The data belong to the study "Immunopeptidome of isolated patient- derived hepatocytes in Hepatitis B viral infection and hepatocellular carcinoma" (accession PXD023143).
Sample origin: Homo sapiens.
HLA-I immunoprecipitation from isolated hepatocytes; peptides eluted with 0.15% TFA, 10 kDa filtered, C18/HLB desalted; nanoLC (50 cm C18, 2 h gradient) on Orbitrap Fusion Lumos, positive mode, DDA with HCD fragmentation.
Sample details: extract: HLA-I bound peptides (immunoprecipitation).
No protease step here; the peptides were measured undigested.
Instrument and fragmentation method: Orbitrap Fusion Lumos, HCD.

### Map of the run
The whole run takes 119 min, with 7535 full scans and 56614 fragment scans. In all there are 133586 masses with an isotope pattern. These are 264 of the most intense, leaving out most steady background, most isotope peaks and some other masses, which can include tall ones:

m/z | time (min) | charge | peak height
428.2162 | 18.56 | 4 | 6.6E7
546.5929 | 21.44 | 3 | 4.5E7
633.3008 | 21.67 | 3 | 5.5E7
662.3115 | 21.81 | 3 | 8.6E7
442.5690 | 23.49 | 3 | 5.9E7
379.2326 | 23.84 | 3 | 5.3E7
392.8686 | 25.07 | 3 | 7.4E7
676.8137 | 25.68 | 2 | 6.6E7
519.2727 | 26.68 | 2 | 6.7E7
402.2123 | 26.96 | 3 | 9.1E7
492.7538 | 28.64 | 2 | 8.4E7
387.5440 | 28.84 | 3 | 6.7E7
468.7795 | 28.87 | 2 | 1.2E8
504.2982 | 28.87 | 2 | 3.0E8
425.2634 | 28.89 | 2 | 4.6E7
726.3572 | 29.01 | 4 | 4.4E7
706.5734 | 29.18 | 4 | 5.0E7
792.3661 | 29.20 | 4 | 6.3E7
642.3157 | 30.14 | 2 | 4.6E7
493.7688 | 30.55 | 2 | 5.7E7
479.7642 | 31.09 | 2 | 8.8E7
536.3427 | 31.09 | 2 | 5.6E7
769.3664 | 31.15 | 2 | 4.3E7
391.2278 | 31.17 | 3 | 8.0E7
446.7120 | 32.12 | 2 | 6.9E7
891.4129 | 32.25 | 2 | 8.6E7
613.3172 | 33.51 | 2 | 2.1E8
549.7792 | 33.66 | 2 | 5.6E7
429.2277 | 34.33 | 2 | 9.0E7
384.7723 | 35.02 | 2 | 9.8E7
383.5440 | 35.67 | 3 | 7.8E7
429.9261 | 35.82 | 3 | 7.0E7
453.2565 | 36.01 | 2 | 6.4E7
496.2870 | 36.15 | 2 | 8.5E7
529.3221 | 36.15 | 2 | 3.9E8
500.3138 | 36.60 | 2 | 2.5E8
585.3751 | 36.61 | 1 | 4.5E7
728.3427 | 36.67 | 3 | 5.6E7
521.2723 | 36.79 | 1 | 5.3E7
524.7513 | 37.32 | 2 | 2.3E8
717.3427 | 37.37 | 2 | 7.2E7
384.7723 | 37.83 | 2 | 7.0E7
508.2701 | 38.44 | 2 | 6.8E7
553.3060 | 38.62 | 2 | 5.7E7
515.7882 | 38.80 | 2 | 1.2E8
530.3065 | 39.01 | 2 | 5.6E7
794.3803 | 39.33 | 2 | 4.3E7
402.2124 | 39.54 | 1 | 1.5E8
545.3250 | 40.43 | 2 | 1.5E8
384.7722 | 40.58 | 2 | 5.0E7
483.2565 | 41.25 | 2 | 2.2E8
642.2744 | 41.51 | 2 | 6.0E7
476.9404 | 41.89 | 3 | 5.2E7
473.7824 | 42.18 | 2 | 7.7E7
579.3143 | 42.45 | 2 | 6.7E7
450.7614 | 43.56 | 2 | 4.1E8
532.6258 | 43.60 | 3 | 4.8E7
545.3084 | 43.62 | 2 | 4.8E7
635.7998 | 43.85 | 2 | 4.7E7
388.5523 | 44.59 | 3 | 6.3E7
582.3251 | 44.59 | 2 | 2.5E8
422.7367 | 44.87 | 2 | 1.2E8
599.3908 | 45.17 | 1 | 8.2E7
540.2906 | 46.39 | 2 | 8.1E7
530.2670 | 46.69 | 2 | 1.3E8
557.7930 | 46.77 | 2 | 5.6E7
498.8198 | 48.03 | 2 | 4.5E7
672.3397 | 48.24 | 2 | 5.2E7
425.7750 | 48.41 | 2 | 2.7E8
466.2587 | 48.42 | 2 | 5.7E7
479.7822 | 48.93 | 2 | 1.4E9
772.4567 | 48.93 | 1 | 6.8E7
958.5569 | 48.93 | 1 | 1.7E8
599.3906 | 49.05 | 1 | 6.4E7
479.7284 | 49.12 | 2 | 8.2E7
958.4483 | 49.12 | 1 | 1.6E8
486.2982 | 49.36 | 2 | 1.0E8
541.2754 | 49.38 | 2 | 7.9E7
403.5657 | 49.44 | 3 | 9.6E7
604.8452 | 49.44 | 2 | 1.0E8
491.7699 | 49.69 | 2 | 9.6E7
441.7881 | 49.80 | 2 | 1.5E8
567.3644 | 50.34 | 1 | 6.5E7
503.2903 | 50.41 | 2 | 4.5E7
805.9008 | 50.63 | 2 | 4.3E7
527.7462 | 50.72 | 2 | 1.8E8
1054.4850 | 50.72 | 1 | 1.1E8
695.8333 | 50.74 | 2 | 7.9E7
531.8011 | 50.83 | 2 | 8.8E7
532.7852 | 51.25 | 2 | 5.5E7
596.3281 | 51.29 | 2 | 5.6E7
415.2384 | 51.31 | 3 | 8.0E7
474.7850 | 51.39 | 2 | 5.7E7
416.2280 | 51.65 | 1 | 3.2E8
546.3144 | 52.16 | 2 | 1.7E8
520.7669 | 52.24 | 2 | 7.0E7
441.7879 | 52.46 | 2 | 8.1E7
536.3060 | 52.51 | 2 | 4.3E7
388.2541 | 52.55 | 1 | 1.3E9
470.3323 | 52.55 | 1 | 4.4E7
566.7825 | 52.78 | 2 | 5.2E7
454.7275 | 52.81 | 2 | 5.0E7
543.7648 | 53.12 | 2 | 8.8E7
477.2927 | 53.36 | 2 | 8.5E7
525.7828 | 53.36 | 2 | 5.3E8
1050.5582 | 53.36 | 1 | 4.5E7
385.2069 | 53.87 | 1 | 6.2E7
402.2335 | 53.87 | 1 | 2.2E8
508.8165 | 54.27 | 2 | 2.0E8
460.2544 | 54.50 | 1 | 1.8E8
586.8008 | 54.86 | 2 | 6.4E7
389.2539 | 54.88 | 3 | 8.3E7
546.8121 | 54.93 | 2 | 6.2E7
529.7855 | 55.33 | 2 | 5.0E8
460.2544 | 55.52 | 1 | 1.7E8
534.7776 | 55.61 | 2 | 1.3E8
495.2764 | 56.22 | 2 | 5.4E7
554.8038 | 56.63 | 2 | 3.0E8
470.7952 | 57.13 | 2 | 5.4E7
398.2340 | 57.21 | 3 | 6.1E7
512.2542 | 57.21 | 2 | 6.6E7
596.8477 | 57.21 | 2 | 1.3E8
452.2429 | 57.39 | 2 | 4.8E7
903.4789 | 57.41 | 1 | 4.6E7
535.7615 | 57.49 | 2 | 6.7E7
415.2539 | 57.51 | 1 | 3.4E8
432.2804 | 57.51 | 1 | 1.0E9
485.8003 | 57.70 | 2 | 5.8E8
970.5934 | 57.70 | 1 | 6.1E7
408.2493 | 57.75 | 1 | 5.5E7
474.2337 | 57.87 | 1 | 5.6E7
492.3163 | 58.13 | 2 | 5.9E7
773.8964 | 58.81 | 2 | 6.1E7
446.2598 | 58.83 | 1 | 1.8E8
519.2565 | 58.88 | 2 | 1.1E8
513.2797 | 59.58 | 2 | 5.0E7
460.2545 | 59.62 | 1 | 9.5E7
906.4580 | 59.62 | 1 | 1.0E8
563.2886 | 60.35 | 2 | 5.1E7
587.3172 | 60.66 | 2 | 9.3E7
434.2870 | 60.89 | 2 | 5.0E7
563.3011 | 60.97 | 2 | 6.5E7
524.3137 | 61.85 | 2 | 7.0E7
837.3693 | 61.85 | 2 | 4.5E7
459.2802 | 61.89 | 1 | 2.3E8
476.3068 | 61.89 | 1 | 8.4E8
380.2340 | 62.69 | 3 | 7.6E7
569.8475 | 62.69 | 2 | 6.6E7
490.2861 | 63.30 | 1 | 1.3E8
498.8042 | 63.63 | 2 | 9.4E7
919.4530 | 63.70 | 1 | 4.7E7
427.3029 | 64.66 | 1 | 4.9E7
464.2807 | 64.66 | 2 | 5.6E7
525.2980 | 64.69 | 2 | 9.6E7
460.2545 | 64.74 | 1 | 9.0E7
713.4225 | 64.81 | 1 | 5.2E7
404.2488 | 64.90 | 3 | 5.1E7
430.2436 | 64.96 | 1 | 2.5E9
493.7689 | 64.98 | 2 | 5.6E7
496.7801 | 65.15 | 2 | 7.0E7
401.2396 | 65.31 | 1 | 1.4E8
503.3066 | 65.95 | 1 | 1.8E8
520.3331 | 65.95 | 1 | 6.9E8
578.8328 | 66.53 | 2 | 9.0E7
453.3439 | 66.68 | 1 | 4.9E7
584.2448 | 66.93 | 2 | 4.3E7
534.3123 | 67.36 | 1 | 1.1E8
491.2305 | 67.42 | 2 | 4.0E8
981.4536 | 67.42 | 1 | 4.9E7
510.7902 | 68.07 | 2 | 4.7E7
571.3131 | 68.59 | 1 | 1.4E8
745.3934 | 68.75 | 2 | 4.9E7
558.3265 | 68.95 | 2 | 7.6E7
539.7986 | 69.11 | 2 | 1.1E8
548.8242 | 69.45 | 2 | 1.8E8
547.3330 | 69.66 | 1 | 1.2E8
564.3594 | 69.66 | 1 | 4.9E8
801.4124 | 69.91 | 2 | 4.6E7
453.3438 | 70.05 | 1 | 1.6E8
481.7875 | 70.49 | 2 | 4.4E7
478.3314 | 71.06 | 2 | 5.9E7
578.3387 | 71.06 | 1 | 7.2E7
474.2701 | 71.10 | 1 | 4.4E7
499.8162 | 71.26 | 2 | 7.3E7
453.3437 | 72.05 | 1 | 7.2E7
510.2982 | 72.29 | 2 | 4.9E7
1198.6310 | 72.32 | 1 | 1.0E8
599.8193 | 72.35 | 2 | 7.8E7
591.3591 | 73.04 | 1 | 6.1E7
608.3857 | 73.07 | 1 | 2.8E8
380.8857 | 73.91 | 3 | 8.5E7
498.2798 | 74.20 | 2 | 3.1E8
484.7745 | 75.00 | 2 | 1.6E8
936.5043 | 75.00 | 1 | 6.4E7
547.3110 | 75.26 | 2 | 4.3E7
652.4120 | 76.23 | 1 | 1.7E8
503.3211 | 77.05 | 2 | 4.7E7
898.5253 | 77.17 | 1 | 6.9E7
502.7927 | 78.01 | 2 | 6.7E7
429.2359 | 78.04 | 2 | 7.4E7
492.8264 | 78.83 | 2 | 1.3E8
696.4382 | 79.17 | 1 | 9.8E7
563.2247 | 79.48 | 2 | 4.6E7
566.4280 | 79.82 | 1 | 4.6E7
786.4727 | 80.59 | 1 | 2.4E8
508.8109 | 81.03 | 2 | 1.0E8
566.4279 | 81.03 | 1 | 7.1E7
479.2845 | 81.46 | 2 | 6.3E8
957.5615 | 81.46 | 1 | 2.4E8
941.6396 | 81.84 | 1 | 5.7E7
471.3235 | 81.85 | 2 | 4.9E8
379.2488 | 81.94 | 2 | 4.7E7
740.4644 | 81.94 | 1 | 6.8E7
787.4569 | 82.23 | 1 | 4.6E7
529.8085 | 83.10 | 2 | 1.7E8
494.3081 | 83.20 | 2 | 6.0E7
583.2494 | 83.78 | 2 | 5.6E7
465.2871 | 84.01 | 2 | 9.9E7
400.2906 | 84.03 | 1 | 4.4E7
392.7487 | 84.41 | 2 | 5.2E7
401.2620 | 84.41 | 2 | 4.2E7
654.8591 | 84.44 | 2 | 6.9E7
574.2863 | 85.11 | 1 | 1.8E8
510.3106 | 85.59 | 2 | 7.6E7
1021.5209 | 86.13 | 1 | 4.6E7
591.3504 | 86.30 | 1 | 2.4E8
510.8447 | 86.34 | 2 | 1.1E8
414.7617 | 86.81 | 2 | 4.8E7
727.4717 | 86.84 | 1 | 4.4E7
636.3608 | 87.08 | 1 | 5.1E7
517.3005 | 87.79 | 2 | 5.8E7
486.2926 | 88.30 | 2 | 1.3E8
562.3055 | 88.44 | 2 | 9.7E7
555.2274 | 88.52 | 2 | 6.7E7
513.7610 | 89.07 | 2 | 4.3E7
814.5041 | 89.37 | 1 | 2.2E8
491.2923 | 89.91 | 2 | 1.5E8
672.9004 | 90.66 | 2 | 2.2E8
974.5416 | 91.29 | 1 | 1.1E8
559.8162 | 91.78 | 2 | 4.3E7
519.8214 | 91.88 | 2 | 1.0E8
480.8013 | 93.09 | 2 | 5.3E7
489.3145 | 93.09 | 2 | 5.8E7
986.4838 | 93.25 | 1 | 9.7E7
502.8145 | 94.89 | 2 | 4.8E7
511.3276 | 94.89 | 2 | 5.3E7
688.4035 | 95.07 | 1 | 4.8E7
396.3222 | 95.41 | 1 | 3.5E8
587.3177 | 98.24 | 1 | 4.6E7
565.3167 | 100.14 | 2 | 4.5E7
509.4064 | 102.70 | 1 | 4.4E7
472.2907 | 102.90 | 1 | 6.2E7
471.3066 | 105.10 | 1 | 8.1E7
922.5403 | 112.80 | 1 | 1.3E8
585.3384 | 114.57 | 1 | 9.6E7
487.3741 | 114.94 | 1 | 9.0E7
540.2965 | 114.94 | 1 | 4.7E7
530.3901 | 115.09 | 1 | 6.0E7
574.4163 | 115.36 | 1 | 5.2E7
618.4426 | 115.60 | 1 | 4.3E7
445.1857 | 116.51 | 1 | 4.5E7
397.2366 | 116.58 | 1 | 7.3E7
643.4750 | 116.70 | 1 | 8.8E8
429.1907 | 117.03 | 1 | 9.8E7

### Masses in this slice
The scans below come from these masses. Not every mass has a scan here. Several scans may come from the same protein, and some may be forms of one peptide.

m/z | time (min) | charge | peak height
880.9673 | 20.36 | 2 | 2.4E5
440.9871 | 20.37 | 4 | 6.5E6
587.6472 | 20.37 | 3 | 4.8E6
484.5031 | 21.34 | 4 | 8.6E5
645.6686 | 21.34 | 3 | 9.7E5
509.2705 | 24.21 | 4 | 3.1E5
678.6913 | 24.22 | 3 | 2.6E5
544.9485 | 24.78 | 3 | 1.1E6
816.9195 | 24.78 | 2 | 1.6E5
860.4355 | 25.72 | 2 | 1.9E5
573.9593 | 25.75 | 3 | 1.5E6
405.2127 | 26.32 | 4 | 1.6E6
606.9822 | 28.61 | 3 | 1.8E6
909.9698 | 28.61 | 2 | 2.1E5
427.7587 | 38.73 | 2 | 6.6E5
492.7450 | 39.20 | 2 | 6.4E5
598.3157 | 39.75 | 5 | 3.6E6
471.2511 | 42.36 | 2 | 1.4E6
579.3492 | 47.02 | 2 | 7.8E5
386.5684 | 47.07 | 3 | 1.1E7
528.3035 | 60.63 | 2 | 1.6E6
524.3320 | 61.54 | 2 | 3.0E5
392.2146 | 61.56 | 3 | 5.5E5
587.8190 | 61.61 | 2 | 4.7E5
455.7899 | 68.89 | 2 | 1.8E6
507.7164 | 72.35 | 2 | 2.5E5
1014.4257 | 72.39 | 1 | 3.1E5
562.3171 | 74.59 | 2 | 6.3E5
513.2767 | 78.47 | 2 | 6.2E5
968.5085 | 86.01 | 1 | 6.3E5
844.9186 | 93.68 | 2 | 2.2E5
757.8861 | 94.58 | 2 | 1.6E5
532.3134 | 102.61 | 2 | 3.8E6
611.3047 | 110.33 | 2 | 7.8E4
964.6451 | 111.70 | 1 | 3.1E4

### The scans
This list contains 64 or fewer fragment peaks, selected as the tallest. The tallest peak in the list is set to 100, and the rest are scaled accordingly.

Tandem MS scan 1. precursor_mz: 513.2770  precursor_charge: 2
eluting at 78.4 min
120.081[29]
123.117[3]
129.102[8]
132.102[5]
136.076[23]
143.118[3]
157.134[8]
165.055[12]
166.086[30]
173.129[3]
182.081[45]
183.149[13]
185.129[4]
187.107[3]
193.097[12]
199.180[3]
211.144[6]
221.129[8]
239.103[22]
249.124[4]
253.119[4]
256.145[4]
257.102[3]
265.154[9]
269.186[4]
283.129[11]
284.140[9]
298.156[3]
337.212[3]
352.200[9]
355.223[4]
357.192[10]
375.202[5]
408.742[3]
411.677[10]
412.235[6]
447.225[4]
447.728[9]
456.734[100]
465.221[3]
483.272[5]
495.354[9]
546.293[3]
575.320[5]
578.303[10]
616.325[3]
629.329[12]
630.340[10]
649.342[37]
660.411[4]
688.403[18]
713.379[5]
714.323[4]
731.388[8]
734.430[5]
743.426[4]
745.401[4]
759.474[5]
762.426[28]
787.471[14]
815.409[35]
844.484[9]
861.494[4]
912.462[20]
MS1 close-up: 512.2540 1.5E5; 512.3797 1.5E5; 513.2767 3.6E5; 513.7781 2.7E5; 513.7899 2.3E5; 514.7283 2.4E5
Possible peptides: {"LPWKAFTY": "99%"}
From: Lipid scramblase CLPTM1L (CLPTM1L, Q96KA5)
Ions assigned: Imm-F = 120.081 | Imm-Y = 136.076 | y1 = 182.081 | a2 = 183.149 | b2 = 211.144 | internal-FT-CO = 221.129 | internal-FT = 249.124 | internal-PW-CO = 256.145 | y2 = 283.129 | internal-PW = 284.140 | internal-PWK = 412.235 | y7-H2O 2+ = 447.728 | y7 2+ = 456.734 | internal-PWKA = 483.272 | y5 = 629.329 | internal-PWKAF = 630.340 | internal-PWKAFT = 731.388 | b6 = 743.426 | y6 = 815.409 | y7 = 912.462

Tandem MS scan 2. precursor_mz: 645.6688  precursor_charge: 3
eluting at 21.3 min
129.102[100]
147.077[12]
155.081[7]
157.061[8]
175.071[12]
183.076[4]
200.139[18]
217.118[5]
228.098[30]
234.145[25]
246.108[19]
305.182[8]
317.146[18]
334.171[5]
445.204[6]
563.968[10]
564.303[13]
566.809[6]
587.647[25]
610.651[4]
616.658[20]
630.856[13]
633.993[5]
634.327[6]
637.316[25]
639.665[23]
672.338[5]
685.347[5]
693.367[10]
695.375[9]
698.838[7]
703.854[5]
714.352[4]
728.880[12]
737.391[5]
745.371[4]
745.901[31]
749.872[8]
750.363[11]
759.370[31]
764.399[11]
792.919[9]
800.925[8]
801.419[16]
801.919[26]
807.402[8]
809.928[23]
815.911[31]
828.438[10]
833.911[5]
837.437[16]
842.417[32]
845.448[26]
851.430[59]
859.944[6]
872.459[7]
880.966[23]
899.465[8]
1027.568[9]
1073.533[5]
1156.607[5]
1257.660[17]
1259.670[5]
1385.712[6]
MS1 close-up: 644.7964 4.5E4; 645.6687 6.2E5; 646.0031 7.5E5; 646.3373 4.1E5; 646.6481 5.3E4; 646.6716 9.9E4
Possible peptides: {"SSAAQTEKGGRTQSQLAKS": "99%"}
From: Glutaryl-CoA dehydrogenase, mitochondrial (GCDH, Q92947)
Ions assigned: a2 = 147.077 | b2-H2O = 157.061 | b2 = 175.071 | internal-AK = 200.139 | y2-NH3 = 217.118 | b3-H2O = 228.098 | y2 = 234.145 | b3 = 246.108 | y3 = 305.182 | b4 = 317.146 | b5 = 445.204 | y16 3+ = 563.968 | y16 3+ 13C = 564.303 | y11 2+ = 566.809 | y17 3+ = 587.647 | y18 3+ = 616.658 | y12 2+ = 630.856 | precursor-H2O 3+ = 639.665 | y13 2+ = 695.375 | y14-NH3 2+ = 737.391 | y14 2+ = 745.901 | b15-H2O 2+ = 750.363 | b15 2+ = 759.370 | y15-H2O 2+ = 800.925 | y15-NH3 2+ = 801.419 | y15-NH3 2+ 13C = 801.919 | b16-NH3 2+ = 807.402 | y15 2+ = 809.928 | b16 2+ = 815.911 | y16 2+ = 845.448 | b17 2+ = 851.430 | y17-NH3 2+ = 872.459 | y17 2+ = 880.966 | b11 = 1073.533

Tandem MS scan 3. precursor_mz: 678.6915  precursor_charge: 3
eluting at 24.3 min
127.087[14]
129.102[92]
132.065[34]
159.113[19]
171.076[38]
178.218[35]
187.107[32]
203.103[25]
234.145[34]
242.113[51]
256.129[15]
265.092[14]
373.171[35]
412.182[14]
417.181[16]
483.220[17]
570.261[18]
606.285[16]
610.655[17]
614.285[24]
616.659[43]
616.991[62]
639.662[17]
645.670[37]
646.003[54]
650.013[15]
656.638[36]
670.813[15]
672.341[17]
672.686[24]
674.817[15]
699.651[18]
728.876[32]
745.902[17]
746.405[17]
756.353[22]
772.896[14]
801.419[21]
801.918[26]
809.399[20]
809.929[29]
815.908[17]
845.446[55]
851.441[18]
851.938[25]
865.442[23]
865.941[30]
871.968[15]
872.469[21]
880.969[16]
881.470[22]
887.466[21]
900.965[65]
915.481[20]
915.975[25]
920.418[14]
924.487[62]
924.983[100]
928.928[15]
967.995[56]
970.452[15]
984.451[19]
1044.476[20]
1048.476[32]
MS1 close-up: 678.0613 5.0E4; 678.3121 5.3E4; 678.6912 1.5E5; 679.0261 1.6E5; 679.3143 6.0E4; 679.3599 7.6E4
Against scan 2, the neutral mass is about 99.07 Da heavier. Shared peaks include that scan's y2, y14 2+, y15 2+, y16 2+, y17 2+ and y18 3+. Shifted by that mass, divided by the ion's charge: scan 2's b16 2+ to 865.442 (b17 2+ here), b17 2+ to 900.965 (b18 2+ here).
Possible peptides: {"VSSAAQTEKGGRTQSQLAKS": "90%"}
From: Glutaryl-CoA dehydrogenase, mitochondrial (GCDH, Q92947)
Ions assigned: a2 = 159.113 | b2 = 187.107 | y2 = 234.145 | b3-H2O = 256.129 | y18 3+ = 616.659 | y18 3+ 13C = 616.991 | y19 3+ = 645.670 | y19 3+ 13C = 646.003 | precursor-H2O 3+ = 672.686 | y14 2+ = 745.902 | y14 2+ 13C = 746.405 | b8-H2O = 756.353 | y15-NH3 2+ = 801.419 | y15-NH3 2+ 13C = 801.918 | y15 2+ = 809.929 | y16 2+ = 845.446 | b17 2+ = 865.442 | b17 2+ 13C = 865.941 | y17-H2O 2+ = 871.968 | y17-H2O 2+ 13C = 872.469 | y17 2+ = 880.969 | y17 2+ 13C = 881.470 | b18 2+ = 900.965 | y18-H2O 2+ = 915.481 | y18-NH3 2+ = 915.975 | y18 2+ = 924.487 | y18 2+ 13C = 924.983 | y19 2+ = 967.995

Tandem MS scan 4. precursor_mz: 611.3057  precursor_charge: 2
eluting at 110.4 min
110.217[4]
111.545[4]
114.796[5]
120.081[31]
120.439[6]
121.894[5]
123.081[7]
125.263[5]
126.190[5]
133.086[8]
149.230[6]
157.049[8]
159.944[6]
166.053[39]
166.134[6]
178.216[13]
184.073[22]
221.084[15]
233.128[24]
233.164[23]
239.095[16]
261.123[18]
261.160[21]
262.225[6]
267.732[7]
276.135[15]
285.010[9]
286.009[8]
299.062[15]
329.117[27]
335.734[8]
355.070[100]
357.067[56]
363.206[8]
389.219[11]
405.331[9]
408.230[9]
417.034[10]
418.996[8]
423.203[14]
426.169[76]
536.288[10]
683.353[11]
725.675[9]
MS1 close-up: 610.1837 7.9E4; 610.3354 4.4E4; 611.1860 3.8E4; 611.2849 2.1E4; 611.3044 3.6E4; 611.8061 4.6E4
Possible peptides: {"FLFQFIPYM(ox)": "99%"}
From: Methylsterol monooxygenase 1 (MSMO1, Q15800)
Ions assigned: Imm-F = 120.081 | y1 = 166.053 | a2 = 233.164 | b2 = 261.160 | y2 = 329.117 | internal-LFQ = 389.219 | b3 = 408.230 | internal-FQF = 423.203 | y3 = 426.169 | b4 = 536.288 | b5 = 683.353

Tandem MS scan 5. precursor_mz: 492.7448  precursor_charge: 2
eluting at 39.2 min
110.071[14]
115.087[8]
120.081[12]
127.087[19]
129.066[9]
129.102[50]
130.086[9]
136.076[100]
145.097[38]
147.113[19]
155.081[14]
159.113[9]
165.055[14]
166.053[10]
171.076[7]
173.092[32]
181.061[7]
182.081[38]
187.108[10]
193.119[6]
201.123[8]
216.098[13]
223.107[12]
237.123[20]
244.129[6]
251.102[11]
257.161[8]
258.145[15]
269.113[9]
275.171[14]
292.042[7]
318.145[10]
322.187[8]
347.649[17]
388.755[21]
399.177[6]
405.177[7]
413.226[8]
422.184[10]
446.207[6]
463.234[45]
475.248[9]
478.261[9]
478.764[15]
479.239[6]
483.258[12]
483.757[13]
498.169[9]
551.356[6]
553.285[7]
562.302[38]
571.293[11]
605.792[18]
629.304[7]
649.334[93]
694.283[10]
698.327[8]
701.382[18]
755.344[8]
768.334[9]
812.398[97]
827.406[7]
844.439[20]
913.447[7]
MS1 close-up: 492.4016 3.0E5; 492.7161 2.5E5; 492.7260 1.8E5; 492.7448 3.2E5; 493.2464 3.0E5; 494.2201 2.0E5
Possible peptides: {"ATYSVGMQK": "99%"}
From: Putative rhophilin-2-like protein RHPN2P1 (RHPN2P1, A8MT19) (or a close relative)
Ions assigned: y1-H2O = 129.102 | y1-NH3 = 130.086 | Imm-Y = 136.076 | a2 = 145.097 | y1 = 147.113 | b2-H2O = 155.081 | internal-SV-CO = 159.113 | b2 = 173.092 | internal-SV = 187.108 | internal-YS-CO = 223.107 | internal-SVG = 244.129 | internal-YS = 251.102 | y2-H2O = 257.161 | y2-NH3 = 258.145 | y2 = 275.171 | b3-H2O = 318.145 | b4-H2O = 405.177 | y4-NH3 = 446.207 | y4 = 463.234 | y5 = 562.302 | y6 = 649.334 | y7 = 812.398 | y8 = 913.447

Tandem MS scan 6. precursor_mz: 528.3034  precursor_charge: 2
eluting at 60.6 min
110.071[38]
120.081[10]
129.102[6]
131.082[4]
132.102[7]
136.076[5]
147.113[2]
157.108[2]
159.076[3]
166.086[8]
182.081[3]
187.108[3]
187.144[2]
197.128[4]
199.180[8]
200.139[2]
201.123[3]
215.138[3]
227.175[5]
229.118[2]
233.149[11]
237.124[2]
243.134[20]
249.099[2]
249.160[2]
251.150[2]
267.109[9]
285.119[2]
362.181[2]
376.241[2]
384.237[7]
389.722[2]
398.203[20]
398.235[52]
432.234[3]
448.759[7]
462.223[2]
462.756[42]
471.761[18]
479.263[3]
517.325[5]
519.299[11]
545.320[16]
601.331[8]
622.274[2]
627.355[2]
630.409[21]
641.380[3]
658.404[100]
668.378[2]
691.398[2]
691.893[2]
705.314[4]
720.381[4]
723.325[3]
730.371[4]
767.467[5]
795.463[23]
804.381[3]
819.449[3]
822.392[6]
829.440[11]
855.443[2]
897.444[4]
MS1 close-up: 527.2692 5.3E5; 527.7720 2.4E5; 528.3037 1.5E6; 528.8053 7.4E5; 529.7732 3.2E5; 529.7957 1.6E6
Possible peptides: {"RQFLIHEL": "98%"}
From: Centrosomal protein 20 (CEP20, Q96NB1)
Ions assigned: Imm-H = 110.071 | Imm-F = 120.081 | y1 = 132.102 | internal-LI-CO = 199.180 | internal-LI = 227.175 | y2-H2O = 243.134 | internal-HE-H2O = 249.099 | internal-IH = 251.150 | internal-HE = 267.109 | b6-NH3 2+ = 389.722 | y3 = 398.203 | b6 2+ = 398.235 | b3 = 432.234 | b7 2+ = 462.756 | a4 = 517.325 | precursor-H2O 2+ = 519.299 | b4 = 545.320 | a5 = 630.409 | b5-NH3 = 641.380 | b5 = 658.404 | a6 = 767.467 | b6 = 795.463

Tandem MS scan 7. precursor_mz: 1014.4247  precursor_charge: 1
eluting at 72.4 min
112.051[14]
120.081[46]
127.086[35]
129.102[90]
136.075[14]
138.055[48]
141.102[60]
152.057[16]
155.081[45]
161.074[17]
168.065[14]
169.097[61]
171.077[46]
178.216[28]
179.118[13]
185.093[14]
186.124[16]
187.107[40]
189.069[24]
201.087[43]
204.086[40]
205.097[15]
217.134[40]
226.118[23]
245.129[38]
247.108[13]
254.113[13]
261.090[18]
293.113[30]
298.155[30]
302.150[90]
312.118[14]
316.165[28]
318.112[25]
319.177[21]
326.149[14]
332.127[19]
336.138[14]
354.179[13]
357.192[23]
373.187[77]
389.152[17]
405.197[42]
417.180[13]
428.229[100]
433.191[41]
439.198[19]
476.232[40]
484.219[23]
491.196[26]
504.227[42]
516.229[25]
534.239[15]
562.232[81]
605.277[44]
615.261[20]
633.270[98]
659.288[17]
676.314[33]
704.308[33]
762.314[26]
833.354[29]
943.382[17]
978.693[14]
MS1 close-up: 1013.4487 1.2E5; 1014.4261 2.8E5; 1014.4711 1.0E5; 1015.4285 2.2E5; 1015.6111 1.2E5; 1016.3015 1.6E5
Possible peptides: {"APFGMEAEY": "99%"}
From: Methylsterol monooxygenase 1 (MSMO1, Q15800)
Ions assigned: Imm-F = 120.081 | Imm-Y = 136.075 | a2 = 141.102 | b2 = 169.097 | y2-H2O = 293.113 | internal-PFG = 302.150 | b3 = 316.165 | internal-GME = 318.112 | internal-MEA = 332.127 | internal-FGM = 336.138 | b4 = 373.187 | internal-GMEA = 389.152 | internal-PFGM = 433.191 | a5 = 476.232 | b5 = 504.227 | internal-PFGME = 562.232 | a6 = 605.277 | b6-H2O = 615.261 | b6 = 633.270 | a7 = 676.314 | b7 = 704.308 | b8 = 833.354 | y8 = 943.382

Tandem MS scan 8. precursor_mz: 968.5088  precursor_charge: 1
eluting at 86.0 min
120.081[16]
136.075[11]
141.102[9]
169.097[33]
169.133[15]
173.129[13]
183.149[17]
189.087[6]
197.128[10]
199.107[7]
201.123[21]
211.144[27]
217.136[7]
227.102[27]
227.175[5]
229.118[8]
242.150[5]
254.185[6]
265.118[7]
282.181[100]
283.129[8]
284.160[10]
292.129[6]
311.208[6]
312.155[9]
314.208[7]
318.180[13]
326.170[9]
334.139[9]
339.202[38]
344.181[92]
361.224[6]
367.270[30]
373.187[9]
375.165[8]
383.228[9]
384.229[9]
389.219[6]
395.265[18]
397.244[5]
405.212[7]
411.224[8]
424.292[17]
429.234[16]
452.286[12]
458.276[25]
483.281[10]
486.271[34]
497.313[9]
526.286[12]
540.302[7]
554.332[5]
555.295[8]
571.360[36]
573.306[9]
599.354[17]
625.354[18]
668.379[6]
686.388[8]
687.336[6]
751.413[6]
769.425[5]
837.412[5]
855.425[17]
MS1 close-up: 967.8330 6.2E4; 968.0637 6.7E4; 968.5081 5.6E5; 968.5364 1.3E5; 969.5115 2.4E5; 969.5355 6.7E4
Possible peptides: {"LPALGFSTY": "99%"}
From: Lysosomal alpha-mannosidase (MAN2B1, O00754)
Ions assigned: Imm-F = 120.081 | Imm-Y = 136.075 | a2 = 183.149 | b2 = 211.144 | internal-ALG = 242.150 | a3 = 254.185 | y2-H2O = 265.118 | b3 = 282.181 | y2 = 283.129 | internal-GFS = 292.129 | internal-LGF = 318.180 | internal-PALG = 339.202 | a4 = 367.270 | internal-ALGF = 389.219 | b4 = 395.265 | internal-LGFS = 405.212 | a5 = 424.292 | b5 = 452.286 | internal-PALGF = 486.271 | a6 = 571.360 | internal-PALGFS = 573.306 | b6 = 599.354 | b7-H2O = 668.379 | b7 = 686.388 | y6 = 687.336 | b8-H2O = 769.425 | y8-H2O = 837.412 | y8 = 855.425

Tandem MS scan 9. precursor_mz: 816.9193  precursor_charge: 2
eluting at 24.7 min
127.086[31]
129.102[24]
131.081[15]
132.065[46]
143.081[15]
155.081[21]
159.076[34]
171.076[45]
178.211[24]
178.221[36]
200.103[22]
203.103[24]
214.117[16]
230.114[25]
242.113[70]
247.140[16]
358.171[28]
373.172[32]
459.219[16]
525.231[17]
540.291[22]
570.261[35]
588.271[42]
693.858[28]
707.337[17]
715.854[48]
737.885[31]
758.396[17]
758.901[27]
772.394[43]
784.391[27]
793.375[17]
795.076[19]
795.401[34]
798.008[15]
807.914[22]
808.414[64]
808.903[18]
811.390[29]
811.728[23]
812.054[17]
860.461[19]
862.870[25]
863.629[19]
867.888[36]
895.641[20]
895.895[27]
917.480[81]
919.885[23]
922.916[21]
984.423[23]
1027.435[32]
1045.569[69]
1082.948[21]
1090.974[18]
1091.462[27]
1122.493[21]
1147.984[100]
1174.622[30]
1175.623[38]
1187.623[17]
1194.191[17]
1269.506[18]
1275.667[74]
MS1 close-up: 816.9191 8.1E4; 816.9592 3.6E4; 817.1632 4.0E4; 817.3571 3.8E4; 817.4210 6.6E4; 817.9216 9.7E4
Possible peptides: {"SAAQTEKGGRTQSQLA": "99%"}
From: Glutaryl-CoA dehydrogenase, mitochondrial (GCDH, Q92947)
Ions assigned: a2 = 131.081 | b2 = 159.076 | b3 = 230.114 | b4 = 358.171 | b5 = 459.219 | b6-H2O = 570.261 | b6 = 588.271 | y13-NH3 2+ = 693.858 | b14-NH3 2+ = 707.337 | b14 2+ = 715.854 | y14 2+ = 737.885 | b15 2+ = 772.394 | precursor-H2O 2+ = 807.914 | precursor-NH3 2+ = 808.414 | y8 = 860.461 | y9 = 917.480 | y10 = 1045.569 | y11 = 1174.622 | y11 13C = 1175.623 | y12 = 1275.667

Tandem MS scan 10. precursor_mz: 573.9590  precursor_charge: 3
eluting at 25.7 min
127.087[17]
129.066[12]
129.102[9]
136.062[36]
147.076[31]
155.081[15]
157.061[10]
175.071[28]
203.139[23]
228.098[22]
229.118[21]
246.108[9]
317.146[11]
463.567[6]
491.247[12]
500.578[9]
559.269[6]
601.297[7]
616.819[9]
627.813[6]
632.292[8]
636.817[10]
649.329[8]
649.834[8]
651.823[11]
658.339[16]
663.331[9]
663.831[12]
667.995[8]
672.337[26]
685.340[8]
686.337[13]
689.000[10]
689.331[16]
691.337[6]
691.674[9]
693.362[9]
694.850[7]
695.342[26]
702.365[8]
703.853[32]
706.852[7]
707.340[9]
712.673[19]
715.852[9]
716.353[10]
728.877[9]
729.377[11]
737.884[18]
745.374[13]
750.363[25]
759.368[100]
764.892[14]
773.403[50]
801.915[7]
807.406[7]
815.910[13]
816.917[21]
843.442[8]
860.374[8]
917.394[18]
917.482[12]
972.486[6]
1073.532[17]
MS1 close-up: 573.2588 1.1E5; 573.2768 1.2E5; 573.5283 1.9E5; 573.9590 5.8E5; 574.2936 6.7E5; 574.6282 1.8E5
Compared with scan 9, this peptide measures about 87.03 Da heavier. The peaks in common include that scan's y9 and y14 2+. Moved by the same mass, divided by the ion's charge: scan 9's b2 to 246.108 (b3 here), b3 to 317.146 (b4 here), b14 2+ to 759.368 (b15 2+ here), b15 2+ to 815.910 (b16 2+ here).
Possible peptides: {"SSAAQTEKGGRTQSQLA": "99%"}
From: Glutaryl-CoA dehydrogenase, mitochondrial (GCDH, Q92947)
Ions assigned: a2 = 147.076 | b2-H2O = 157.061 | b2 = 175.071 | y2 = 203.139 | b3-H2O = 228.098 | b3 = 246.108 | b4 = 317.146 | b13 2+ = 651.823 | b14-H2O 2+ = 686.337 | y13-H2O 2+ = 693.362 | b14 2+ = 695.342 | y13 2+ = 702.365 | y14-H2O 2+ = 728.877 | y14-NH3 2+ = 729.377 | y14 2+ = 737.884 | b15-H2O 2+ = 750.363 | b15 2+ = 759.368 | y15-NH3 2+ = 764.892 | y15 2+ = 773.403 | b16 2+ = 815.910 | y16 2+ = 816.917 | y9 = 917.482 | b11 = 1073.532

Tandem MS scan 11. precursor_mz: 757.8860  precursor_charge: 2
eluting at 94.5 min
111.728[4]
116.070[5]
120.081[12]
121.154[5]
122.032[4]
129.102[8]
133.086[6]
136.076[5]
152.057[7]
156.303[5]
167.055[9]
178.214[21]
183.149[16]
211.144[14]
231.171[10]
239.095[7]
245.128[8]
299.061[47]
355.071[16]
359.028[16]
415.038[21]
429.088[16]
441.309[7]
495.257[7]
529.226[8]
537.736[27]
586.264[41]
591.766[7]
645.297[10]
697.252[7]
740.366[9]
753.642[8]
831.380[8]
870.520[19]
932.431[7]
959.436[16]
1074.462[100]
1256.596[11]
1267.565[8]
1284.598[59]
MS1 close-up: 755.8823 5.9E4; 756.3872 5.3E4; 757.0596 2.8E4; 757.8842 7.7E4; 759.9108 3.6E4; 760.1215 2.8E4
Possible peptides: {"RPEFDWQDPLVL": "99%"}
From: Glutaryl-CoA dehydrogenase, mitochondrial (GCDH, Q92947)
Ions assigned: Imm-F = 120.081 | internal-PL-CO = 183.149 | internal-PL = 211.144 | y2 = 231.171 | y4 = 441.309 | b8-NH3 2+ = 529.226 | b8 2+ = 537.736 | b9 2+ = 586.264 | b5 = 645.297 | b6 = 831.380 | b7 = 959.436 | b8 = 1074.462 | b10-NH3 = 1267.565 | b10 = 1284.598

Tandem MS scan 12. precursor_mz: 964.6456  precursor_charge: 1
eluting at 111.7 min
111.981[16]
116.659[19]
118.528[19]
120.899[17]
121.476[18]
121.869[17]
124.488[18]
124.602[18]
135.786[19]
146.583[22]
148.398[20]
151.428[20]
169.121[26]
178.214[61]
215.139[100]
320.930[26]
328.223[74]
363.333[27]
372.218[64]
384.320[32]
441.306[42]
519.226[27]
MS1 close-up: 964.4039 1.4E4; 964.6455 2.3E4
Possible peptides: {"LLTLVPPLV": "45%"}
From: Solute carrier family 41 member 3 (SLC41A3, Q96GZ6), if the peptide is right
Ions assigned: b3 = 328.223 | b4 = 441.306

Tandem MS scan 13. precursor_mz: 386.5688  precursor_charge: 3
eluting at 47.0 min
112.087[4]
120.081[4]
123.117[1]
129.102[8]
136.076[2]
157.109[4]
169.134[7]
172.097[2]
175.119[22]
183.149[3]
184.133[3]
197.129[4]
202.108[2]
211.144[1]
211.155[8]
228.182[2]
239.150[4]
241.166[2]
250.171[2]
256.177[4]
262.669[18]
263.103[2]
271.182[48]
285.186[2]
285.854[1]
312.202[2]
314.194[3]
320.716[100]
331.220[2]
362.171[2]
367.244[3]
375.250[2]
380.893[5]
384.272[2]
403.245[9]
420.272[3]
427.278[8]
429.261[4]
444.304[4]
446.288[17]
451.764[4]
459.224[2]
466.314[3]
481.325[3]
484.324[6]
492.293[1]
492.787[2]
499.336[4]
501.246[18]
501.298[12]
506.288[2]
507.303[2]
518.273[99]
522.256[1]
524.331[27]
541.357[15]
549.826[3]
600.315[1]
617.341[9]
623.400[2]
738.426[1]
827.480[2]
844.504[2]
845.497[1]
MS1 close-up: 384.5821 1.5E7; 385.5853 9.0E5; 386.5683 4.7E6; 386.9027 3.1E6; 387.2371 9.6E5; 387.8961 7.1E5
Possible peptides: {"RVFDVPIRR": "99%"}
From: F-box only protein 3 (FBXO3, Q9UK99)
Ions assigned: Imm-R-NH3 = 112.087 | b2-NH3 2+ = 120.081 | y1-H2O = 157.109 | internal-VP-CO = 169.134 | y1 = 175.119 | internal-PI-CO = 183.149 | internal-VP = 197.129 | internal-PI = 211.144 | a2 = 228.182 | b2-NH3 = 239.150 | b2 = 256.177 | y4-NH3 2+ = 262.669 | internal-FD = 263.103 | y4 2+ = 271.182 | y5-NH3 2+ = 312.202 | y2-NH3 = 314.194 | y5 2+ = 320.716 | y2 = 331.220 | internal-VFD = 362.171 | internal-PIR = 367.244 | a3 = 375.250 | precursor-NH3 3+ = 380.893 | b3 = 403.245 | y3-NH3 = 427.278 | y3 = 444.304 | y7 2+ = 451.764 | internal-FDVP = 459.224 | internal-VPIR = 466.314 | b8 2+ = 492.293 | y8-NH3 2+ = 492.787 | b4-NH3 = 501.246 | y8 2+ = 501.298 | b4 = 518.273 | y4-NH3 = 524.331 | y4 = 541.357 | b5-NH3 = 600.315 | b5 = 617.341 | y5-NH3 = 623.400 | y6-NH3 = 738.426 | b7 = 827.480

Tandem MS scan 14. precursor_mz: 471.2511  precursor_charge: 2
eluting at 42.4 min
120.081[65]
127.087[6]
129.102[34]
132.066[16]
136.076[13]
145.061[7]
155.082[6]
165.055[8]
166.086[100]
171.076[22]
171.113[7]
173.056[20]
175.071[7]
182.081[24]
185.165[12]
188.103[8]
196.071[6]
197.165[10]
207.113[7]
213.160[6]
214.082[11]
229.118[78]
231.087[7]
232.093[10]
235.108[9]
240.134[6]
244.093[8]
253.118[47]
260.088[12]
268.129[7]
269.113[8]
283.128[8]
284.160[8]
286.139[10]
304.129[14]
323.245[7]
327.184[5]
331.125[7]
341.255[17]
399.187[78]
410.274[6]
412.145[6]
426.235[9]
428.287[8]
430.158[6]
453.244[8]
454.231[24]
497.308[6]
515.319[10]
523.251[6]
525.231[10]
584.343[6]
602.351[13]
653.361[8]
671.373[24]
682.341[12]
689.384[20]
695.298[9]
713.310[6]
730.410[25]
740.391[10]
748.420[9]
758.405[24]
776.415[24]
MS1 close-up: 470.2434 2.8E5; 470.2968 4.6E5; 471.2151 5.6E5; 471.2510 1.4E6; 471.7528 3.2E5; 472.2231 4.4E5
Possible peptides: {"KVISSSSSF": "99%"}
From: Zinc finger protein 721 (ZNF721, Q8TF20)
Ions assigned: Imm-F = 120.081 | y1 = 166.086 | y2-H2O = 235.108 | y2 = 253.118 | b3-H2O = 323.245 | b3 = 341.255 | b4-H2O = 410.274 | b4 = 428.287 | b5-H2O = 497.308 | b5 = 515.319 | b6-H2O = 584.343 | b6 = 602.351 | b7-H2O = 671.373 | b7 = 689.384 | a8 = 748.420 | b8-H2O = 758.405 | b8 = 776.415

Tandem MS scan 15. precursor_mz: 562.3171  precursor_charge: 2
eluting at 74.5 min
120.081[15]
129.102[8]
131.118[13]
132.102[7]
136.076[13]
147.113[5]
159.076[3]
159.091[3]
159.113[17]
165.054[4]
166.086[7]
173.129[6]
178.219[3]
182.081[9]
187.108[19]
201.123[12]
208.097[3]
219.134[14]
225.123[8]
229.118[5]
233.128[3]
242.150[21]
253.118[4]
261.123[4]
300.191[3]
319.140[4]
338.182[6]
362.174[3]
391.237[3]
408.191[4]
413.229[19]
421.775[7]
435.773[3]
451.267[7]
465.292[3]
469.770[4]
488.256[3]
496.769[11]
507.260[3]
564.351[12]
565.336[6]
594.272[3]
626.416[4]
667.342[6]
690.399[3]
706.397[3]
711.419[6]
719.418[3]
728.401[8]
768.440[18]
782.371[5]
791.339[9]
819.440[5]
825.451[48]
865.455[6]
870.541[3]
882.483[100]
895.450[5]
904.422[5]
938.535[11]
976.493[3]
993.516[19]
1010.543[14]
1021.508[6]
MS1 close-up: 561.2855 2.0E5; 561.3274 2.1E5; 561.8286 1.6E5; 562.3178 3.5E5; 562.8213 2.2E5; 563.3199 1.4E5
Possible peptides: {"IQNGFLLRY": "99%"}
From: Ankyrin repeat and SOCS box protein 7 (ASB7, Q9H672)
Ions assigned: Imm-F = 120.081 | Imm-Y = 136.076 | y1 = 182.081 | b2-NH3 = 225.123 | b2 = 242.150 | internal-NGF = 319.140 | y2 = 338.182 | y3 = 451.267 | y4 = 564.351 | y5 = 711.419 | y6 = 768.440 | y7-NH3 = 865.455 | y7 = 882.483 | y8-NH3 = 993.516 | y8 = 1010.543
Probable second peptide in the scan: SVLPYFVATK (2+), giving y1 = 147.113 | b2 = 187.108 | b3 = 300.191 | y5 = 565.336 | y6 = 728.401 | y7 = 825.451 | y8 = 938.535

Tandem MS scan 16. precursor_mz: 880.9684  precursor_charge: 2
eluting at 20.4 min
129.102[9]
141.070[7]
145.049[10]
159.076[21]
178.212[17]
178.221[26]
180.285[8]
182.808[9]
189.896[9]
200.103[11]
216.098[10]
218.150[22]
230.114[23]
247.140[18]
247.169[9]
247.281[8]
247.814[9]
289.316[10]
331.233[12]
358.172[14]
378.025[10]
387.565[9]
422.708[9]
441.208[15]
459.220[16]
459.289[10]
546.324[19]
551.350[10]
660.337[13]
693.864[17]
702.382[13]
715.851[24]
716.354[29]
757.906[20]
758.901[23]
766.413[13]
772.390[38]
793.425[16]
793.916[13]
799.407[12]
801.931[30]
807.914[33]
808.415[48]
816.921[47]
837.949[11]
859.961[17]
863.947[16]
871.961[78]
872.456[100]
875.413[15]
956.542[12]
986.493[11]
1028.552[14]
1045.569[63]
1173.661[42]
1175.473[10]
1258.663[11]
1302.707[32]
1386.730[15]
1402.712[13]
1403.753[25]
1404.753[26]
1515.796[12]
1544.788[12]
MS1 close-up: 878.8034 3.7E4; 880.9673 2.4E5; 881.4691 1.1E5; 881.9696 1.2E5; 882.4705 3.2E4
Compared with scan 9, the neutral mass is about 128.10 Da heavier. The peaks in common include that scan's b2, b3, b4, b5, b14 2+ and b15 2+. Shifted by that mass: scan 9's b6 to 716.354 (b7 here), y9 to 1045.569 (y10 here), y10 to 1173.661 (y11 here), y11 to 1302.707 (y12 here), y12 to 1403.753 (y13 here).
Possible peptides: {"SAAQTEKGGRTQSQLAK": "99%"}
From: Glutaryl-CoA dehydrogenase, mitochondrial (GCDH, Q92947)
Ions assigned: y1-H2O = 129.102 | b2 = 159.076 | internal-AQ = 200.103 | internal-QS = 216.098 | y2 = 218.150 | b3 = 230.114 | y3 = 331.233 | b4 = 358.172 | b5-H2O = 441.208 | b5 = 459.220 | y4 = 459.289 | y5 = 546.324 | y13-NH3 2+ = 693.864 | y13 2+ = 702.382 | b14 2+ = 715.851 | b7 = 716.354 | y14-NH3 2+ = 757.906 | y14 2+ = 766.413 | b15 2+ = 772.390 | y15-NH3 2+ = 793.425 | b16-NH3 2+ = 799.407 | y15 2+ = 801.931 | b16 2+ = 807.914 | b16 2+ 13C = 808.415 | precursor-H2O 2+ = 871.961 | precursor-NH3 2+ = 872.456 | b10 = 986.493 | y10-NH3 = 1028.552 | y10 = 1045.569 | y11 = 1173.661 | y12 = 1302.707 | y13-NH3 = 1386.730 | y13 = 1403.753 | y13 13C = 1404.753

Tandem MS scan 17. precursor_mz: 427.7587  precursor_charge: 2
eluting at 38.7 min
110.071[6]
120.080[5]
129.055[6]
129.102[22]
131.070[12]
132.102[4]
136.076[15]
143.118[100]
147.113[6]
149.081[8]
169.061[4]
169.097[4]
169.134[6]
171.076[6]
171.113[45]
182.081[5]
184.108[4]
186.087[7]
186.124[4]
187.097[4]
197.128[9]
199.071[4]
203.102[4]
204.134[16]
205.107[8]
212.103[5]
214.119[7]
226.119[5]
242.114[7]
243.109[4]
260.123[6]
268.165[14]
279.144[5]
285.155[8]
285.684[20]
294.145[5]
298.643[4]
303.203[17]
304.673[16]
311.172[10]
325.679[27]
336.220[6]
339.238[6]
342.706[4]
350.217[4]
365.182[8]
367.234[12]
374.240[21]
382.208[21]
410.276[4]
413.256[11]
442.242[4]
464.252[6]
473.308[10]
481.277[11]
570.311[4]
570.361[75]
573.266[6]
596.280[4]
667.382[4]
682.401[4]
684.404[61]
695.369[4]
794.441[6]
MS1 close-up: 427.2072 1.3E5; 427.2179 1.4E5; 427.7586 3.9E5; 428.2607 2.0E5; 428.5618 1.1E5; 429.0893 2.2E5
Possible peptides: {"AVNPVAVGK": "99%"}
From: 2-oxoadipate dehydrogenase complex component E1 (DHTKD1, Q96HY7)
Ions assigned: y1-H2O = 129.102 | a2 = 143.118 | y1 = 147.113 | internal-PV-CO = 169.134 | b2 = 171.113 | internal-NP-CO = 184.108 | y2-H2O = 186.124 | internal-PV = 197.128 | y2 = 204.134 | internal-NP = 212.103 | internal-VN = 214.119 | internal-PVA = 268.165 | b3 = 285.155 | y6 2+ = 285.684 | y3 = 303.203 | internal-VNP = 311.172 | y7 2+ = 342.706 | b4-NH3 = 365.182 | internal-PVAV = 367.234 | y4 = 374.240 | b4 = 382.208 | b5-NH3 = 464.252 | y5 = 473.308 | b5 = 481.277 | y6 = 570.361 | y7-NH3 = 667.382 | y7 = 684.404

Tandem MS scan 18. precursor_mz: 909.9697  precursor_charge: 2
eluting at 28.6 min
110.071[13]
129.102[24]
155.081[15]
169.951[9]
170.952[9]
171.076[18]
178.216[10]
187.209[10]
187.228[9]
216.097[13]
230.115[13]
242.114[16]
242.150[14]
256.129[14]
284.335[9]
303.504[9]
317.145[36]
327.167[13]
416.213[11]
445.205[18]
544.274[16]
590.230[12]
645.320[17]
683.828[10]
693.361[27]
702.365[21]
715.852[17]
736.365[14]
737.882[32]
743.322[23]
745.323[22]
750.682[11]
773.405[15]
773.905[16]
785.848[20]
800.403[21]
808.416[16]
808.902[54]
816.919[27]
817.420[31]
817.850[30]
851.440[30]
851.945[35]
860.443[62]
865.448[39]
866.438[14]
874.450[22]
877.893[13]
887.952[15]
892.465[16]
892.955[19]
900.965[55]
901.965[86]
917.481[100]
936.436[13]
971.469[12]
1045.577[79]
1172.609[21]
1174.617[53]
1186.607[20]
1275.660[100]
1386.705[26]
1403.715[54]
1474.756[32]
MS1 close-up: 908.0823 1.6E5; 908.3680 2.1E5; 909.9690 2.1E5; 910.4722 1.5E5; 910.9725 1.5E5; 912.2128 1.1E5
Against scan 10, the neutral mass is about 99.07 Da heavier. Shared peaks include that scan's y9, y13 2+, y14 2+, y15 2+ and y16 2+. Shifted by that mass, divided by the ion's charge: that scan's b4 to 416.213 (b5 here), b11 to 1172.609 (b12 here), b15 2+ to 808.902 (b16 2+ here), b16 2+ to 865.448 (b17 2+ here).
Possible peptides: {"VSSAAQTEKGGRTQSQLA": "99%"}
From: Glutaryl-CoA dehydrogenase, mitochondrial (GCDH, Q92947)
Ions assigned: internal-QS = 216.097 | internal-QT = 230.115 | internal-QL = 242.150 | b3-H2O = 256.129 | internal-TQS = 317.145 | b4-H2O = 327.167 | b5 = 416.213 | internal-TQSQ = 445.205 | b6 = 544.274 | b7 = 645.320 | y13-H2O 2+ = 693.361 | y13 2+ = 702.365 | b15-NH3 2+ = 736.365 | y14 2+ = 737.882 | y15 2+ = 773.405 | y15 2+ 13C = 773.905 | b16-NH3 2+ = 800.403 | y16-NH3 2+ = 808.416 | b16 2+ = 808.902 | y16 2+ = 816.919 | y16 2+ 13C = 817.420 | y17-H2O 2+ = 851.440 | y17-H2O 2+ 13C = 851.945 | y8 = 860.443 | b17 2+ = 865.448 | precursor-H2O 2+ = 900.965 | y9 = 917.481 | y10 = 1045.577 | b12 = 1172.609 | y11 = 1174.617 | y12 = 1275.660 | y13-NH3 = 1386.705 | y13 = 1403.715 | y14 = 1474.756

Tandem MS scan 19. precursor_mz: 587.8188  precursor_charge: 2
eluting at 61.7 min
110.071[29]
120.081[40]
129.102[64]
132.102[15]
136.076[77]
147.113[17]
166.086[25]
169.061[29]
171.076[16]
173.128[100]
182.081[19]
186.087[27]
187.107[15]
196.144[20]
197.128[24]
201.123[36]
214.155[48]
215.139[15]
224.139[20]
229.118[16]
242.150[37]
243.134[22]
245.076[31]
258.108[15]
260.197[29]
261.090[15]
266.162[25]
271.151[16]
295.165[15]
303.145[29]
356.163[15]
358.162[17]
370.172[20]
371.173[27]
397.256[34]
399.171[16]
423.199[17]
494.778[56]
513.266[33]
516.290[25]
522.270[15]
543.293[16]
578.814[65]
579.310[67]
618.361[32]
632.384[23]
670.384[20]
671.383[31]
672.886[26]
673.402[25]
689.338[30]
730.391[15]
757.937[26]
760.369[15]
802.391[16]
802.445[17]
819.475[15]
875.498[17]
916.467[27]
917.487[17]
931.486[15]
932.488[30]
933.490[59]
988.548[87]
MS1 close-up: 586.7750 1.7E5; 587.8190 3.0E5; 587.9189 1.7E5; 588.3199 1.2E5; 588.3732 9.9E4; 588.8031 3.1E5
Possible peptides: {"QIMEYIHKI": "99%"}
From: Rho guanine nucleotide exchange factor 12 (ARHGEF12, Q9NZN5)
Ions assigned: Imm-H = 110.071 | y1 = 132.102 | Imm-Y = 136.076 | a2 = 214.155 | b2-H2O = 224.139 | b2 = 242.150 | y2 = 260.197 | b3-NH3 = 356.163 | y3 = 397.256 | b8-H2O 2+ = 513.266 | b8 2+ = 522.270 | precursor-H2O 2+ = 578.814 | precursor-NH3 2+ = 579.310 | y5 = 673.402 | b6-H2O = 760.369 | y6 = 802.445 | y7-NH3 = 916.467 | y7 = 933.490

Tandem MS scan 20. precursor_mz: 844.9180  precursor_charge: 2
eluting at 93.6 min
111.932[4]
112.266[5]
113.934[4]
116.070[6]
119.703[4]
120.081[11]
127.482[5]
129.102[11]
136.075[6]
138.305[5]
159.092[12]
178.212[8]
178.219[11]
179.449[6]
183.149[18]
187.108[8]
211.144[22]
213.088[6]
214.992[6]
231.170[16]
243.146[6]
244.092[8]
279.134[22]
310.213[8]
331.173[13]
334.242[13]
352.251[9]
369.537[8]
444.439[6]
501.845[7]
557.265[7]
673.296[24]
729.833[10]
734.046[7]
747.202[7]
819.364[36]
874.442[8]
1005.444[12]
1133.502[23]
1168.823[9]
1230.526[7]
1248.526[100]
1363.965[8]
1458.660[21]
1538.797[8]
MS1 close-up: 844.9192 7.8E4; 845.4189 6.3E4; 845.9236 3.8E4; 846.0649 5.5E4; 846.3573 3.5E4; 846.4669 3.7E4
Relative to scan 11, the neutral mass is about 174.06 Da heavier. The peaks in common include that scan's y2. Shifted by that mass, divided by the ion's charge: scan 11's b5 to 819.364 (b7 here), b6 to 1005.444 (b8 here), b7 to 1133.502 (b9 here), b8 to 1248.526 (b10 here), b9 2+ to 673.296 (b11 2+ here).
Possible peptides: {"SSRPEFDWQDPLVL": "99%"}
From: Glutaryl-CoA dehydrogenase, mitochondrial (GCDH, Q92947)
Ions assigned: Imm-F = 120.081 | Imm-W = 159.092 | internal-PL-CO = 183.149 | internal-PL = 211.144 | internal-DP = 213.088 | y2 = 231.170 | internal-QD = 244.092 | internal-PLV = 310.213 | b3 = 331.173 | b5 = 557.265 | b11 2+ = 673.296 | b12 2+ = 729.833 | b7 = 819.364 | b8 = 1005.444 | b9 = 1133.502 | b10-H2O = 1230.526 | b10 = 1248.526 | b12 = 1458.660

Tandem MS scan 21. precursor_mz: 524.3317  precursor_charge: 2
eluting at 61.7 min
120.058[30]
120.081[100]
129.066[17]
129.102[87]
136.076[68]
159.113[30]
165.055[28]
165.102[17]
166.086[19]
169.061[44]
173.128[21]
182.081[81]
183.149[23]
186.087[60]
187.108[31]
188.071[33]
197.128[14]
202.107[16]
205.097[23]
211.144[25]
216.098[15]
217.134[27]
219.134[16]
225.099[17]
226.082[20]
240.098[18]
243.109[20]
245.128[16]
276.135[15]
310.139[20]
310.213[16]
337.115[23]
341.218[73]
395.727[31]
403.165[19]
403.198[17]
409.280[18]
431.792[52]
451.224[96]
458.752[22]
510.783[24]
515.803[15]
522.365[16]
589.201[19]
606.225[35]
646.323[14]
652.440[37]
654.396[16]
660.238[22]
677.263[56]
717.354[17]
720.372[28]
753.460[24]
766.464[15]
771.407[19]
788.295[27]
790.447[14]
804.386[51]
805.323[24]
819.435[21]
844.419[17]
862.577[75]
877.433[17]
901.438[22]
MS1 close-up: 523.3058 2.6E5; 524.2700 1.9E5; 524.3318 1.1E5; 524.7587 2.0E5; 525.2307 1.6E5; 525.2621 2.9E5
Possible peptides: {"GQPLVVIPPK": "90%"}
From: Protein FAM78A (FAM78A, Q5JUQ0)
Ions assigned: y1-H2O = 129.102 | b2-NH3 = 169.061 | b2 = 186.087 | y3 = 341.218 | y8 2+ = 431.792 | y6 = 652.440 | y8 = 862.577
Probable second peptide in the scan: FPSAKDPTW (2+), giving y1 = 205.097 | b2 = 245.128 | b4 = 403.198 | b6 = 646.323 | y6 = 717.354 | y7 = 804.386 | b8 = 844.419 | y8 = 901.438

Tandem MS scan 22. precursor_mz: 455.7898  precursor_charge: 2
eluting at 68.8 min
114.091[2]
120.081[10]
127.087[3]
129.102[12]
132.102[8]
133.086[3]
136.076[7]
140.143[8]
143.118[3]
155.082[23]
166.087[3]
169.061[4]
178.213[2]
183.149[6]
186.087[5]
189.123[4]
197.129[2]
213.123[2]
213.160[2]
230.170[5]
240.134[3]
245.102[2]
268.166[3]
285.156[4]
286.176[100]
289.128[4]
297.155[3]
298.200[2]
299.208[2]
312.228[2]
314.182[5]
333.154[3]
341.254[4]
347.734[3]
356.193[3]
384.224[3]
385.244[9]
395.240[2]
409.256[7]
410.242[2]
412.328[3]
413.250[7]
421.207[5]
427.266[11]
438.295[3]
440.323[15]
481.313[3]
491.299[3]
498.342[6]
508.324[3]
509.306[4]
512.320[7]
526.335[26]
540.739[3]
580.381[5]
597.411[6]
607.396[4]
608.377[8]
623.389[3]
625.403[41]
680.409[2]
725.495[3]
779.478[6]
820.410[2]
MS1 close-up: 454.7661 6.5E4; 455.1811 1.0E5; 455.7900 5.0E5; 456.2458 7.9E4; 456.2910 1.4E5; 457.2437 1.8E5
Possible peptides: {"GQKLVVPGL": "99%"}
From: F-box only protein 3 (FBXO3, Q9UK99)
Ions assigned: y1-H2O = 114.091 | internal-PG-CO = 127.087 | y1 = 132.102 | internal-PG = 155.082 | b2-NH3 = 169.061 | b2 = 186.087 | y2 = 189.123 | internal-VP = 197.129 | internal-LV = 213.160 | y3-H2O = 268.166 | y3 = 286.176 | b3-NH3 = 297.155 | internal-LVV = 312.228 | b3 = 314.182 | internal-KLV = 341.254 | y4 = 385.244 | b4-H2O = 409.256 | b4-NH3 = 410.242 | b4 = 427.266 | internal-KLVV = 440.323 | a5 = 498.342 | b5-H2O = 508.324 | b5-NH3 = 509.306 | b5 = 526.335 | a6 = 597.411 | b6-H2O = 607.396 | b6-NH3 = 608.377 | b6 = 625.403 | y7 = 725.495 | b8 = 779.478

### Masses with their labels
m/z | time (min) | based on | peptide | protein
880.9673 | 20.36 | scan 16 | SAAQTEKGGRTQSQLAK | GCDH
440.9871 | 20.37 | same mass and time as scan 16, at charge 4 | SAAQTEKGGRTQSQLAK | GCDH
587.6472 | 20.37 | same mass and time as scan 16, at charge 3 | SAAQTEKGGRTQSQLAK | GCDH
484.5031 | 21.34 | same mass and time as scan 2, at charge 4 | SSAAQTEKGGRTQSQLAKS | GCDH
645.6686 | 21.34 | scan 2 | SSAAQTEKGGRTQSQLAKS | GCDH
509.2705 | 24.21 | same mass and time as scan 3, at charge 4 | VSSAAQTEKGGRTQSQLAKS | GCDH
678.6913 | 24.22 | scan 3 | VSSAAQTEKGGRTQSQLAKS | GCDH
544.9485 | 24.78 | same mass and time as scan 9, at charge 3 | SAAQTEKGGRTQSQLA | GCDH
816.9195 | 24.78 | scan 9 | SAAQTEKGGRTQSQLA | GCDH
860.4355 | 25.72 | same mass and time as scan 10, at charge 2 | SSAAQTEKGGRTQSQLA | GCDH
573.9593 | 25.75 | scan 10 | SSAAQTEKGGRTQSQLA | GCDH
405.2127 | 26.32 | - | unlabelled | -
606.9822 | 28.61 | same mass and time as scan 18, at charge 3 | VSSAAQTEKGGRTQSQLA | GCDH
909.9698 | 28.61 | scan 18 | VSSAAQTEKGGRTQSQLA | GCDH
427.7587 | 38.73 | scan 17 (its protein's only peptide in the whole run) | AVNPVAVGK | DHTKD1 (rests on one peptide)
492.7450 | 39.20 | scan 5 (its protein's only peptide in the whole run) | ATYSVGMQK | RHPN2P1 (or a close relative) (rests on one peptide)
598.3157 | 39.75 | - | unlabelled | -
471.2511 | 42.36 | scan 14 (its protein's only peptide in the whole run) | KVISSSSSF | ZNF721 (rests on one peptide)
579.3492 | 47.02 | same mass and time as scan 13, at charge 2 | RVFDVPIRR | FBXO3
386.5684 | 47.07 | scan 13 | RVFDVPIRR | FBXO3
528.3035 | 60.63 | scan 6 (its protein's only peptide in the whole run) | RQFLIHEL | CEP20 (rests on one peptide)
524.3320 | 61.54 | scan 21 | GQPLVVIPPK | FAM78A
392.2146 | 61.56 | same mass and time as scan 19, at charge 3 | QIMEYIHKI | ARHGEF12
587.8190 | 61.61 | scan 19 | QIMEYIHKI | ARHGEF12
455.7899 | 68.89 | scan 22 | GQKLVVPGL | FBXO3
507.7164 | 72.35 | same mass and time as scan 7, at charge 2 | APFGMEAEY | MSMO1
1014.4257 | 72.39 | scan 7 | APFGMEAEY | MSMO1
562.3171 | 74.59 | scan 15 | IQNGFLLRY | ASB7
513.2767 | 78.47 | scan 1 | LPWKAFTY | CLPTM1L
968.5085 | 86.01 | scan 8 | LPALGFSTY | MAN2B1
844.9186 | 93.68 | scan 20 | SSRPEFDWQDPLVL | GCDH
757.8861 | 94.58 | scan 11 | RPEFDWQDPLVL | GCDH
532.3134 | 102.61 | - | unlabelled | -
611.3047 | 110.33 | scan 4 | FLFQFIPYM(ox) | MSMO1
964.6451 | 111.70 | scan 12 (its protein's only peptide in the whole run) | LLTLVPPLV (only a guess) | SLC41A3, if the peptide is right (rests on one peptide)

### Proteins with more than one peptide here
- Scans 2, 3, 9, 10, 11, 16, 18 and 20: 8 peptides of Glutaryl-CoA dehydrogenase, mitochondrial (GCDH, Q92947). These scans cover residues 24-56 of its 438 residues.
- Scans 4 and 7: 2 peptides of Methylsterol monooxygenase 1 (MSMO1, Q15800). These scans cover residues 70-78 and 178-186 of its 293 residues.
- Scans 13 and 22: 2 peptides of F-box only protein 3 (FBXO3, Q9UK99). These scans cover residues 151-159 and 456-464 of its 471 residues.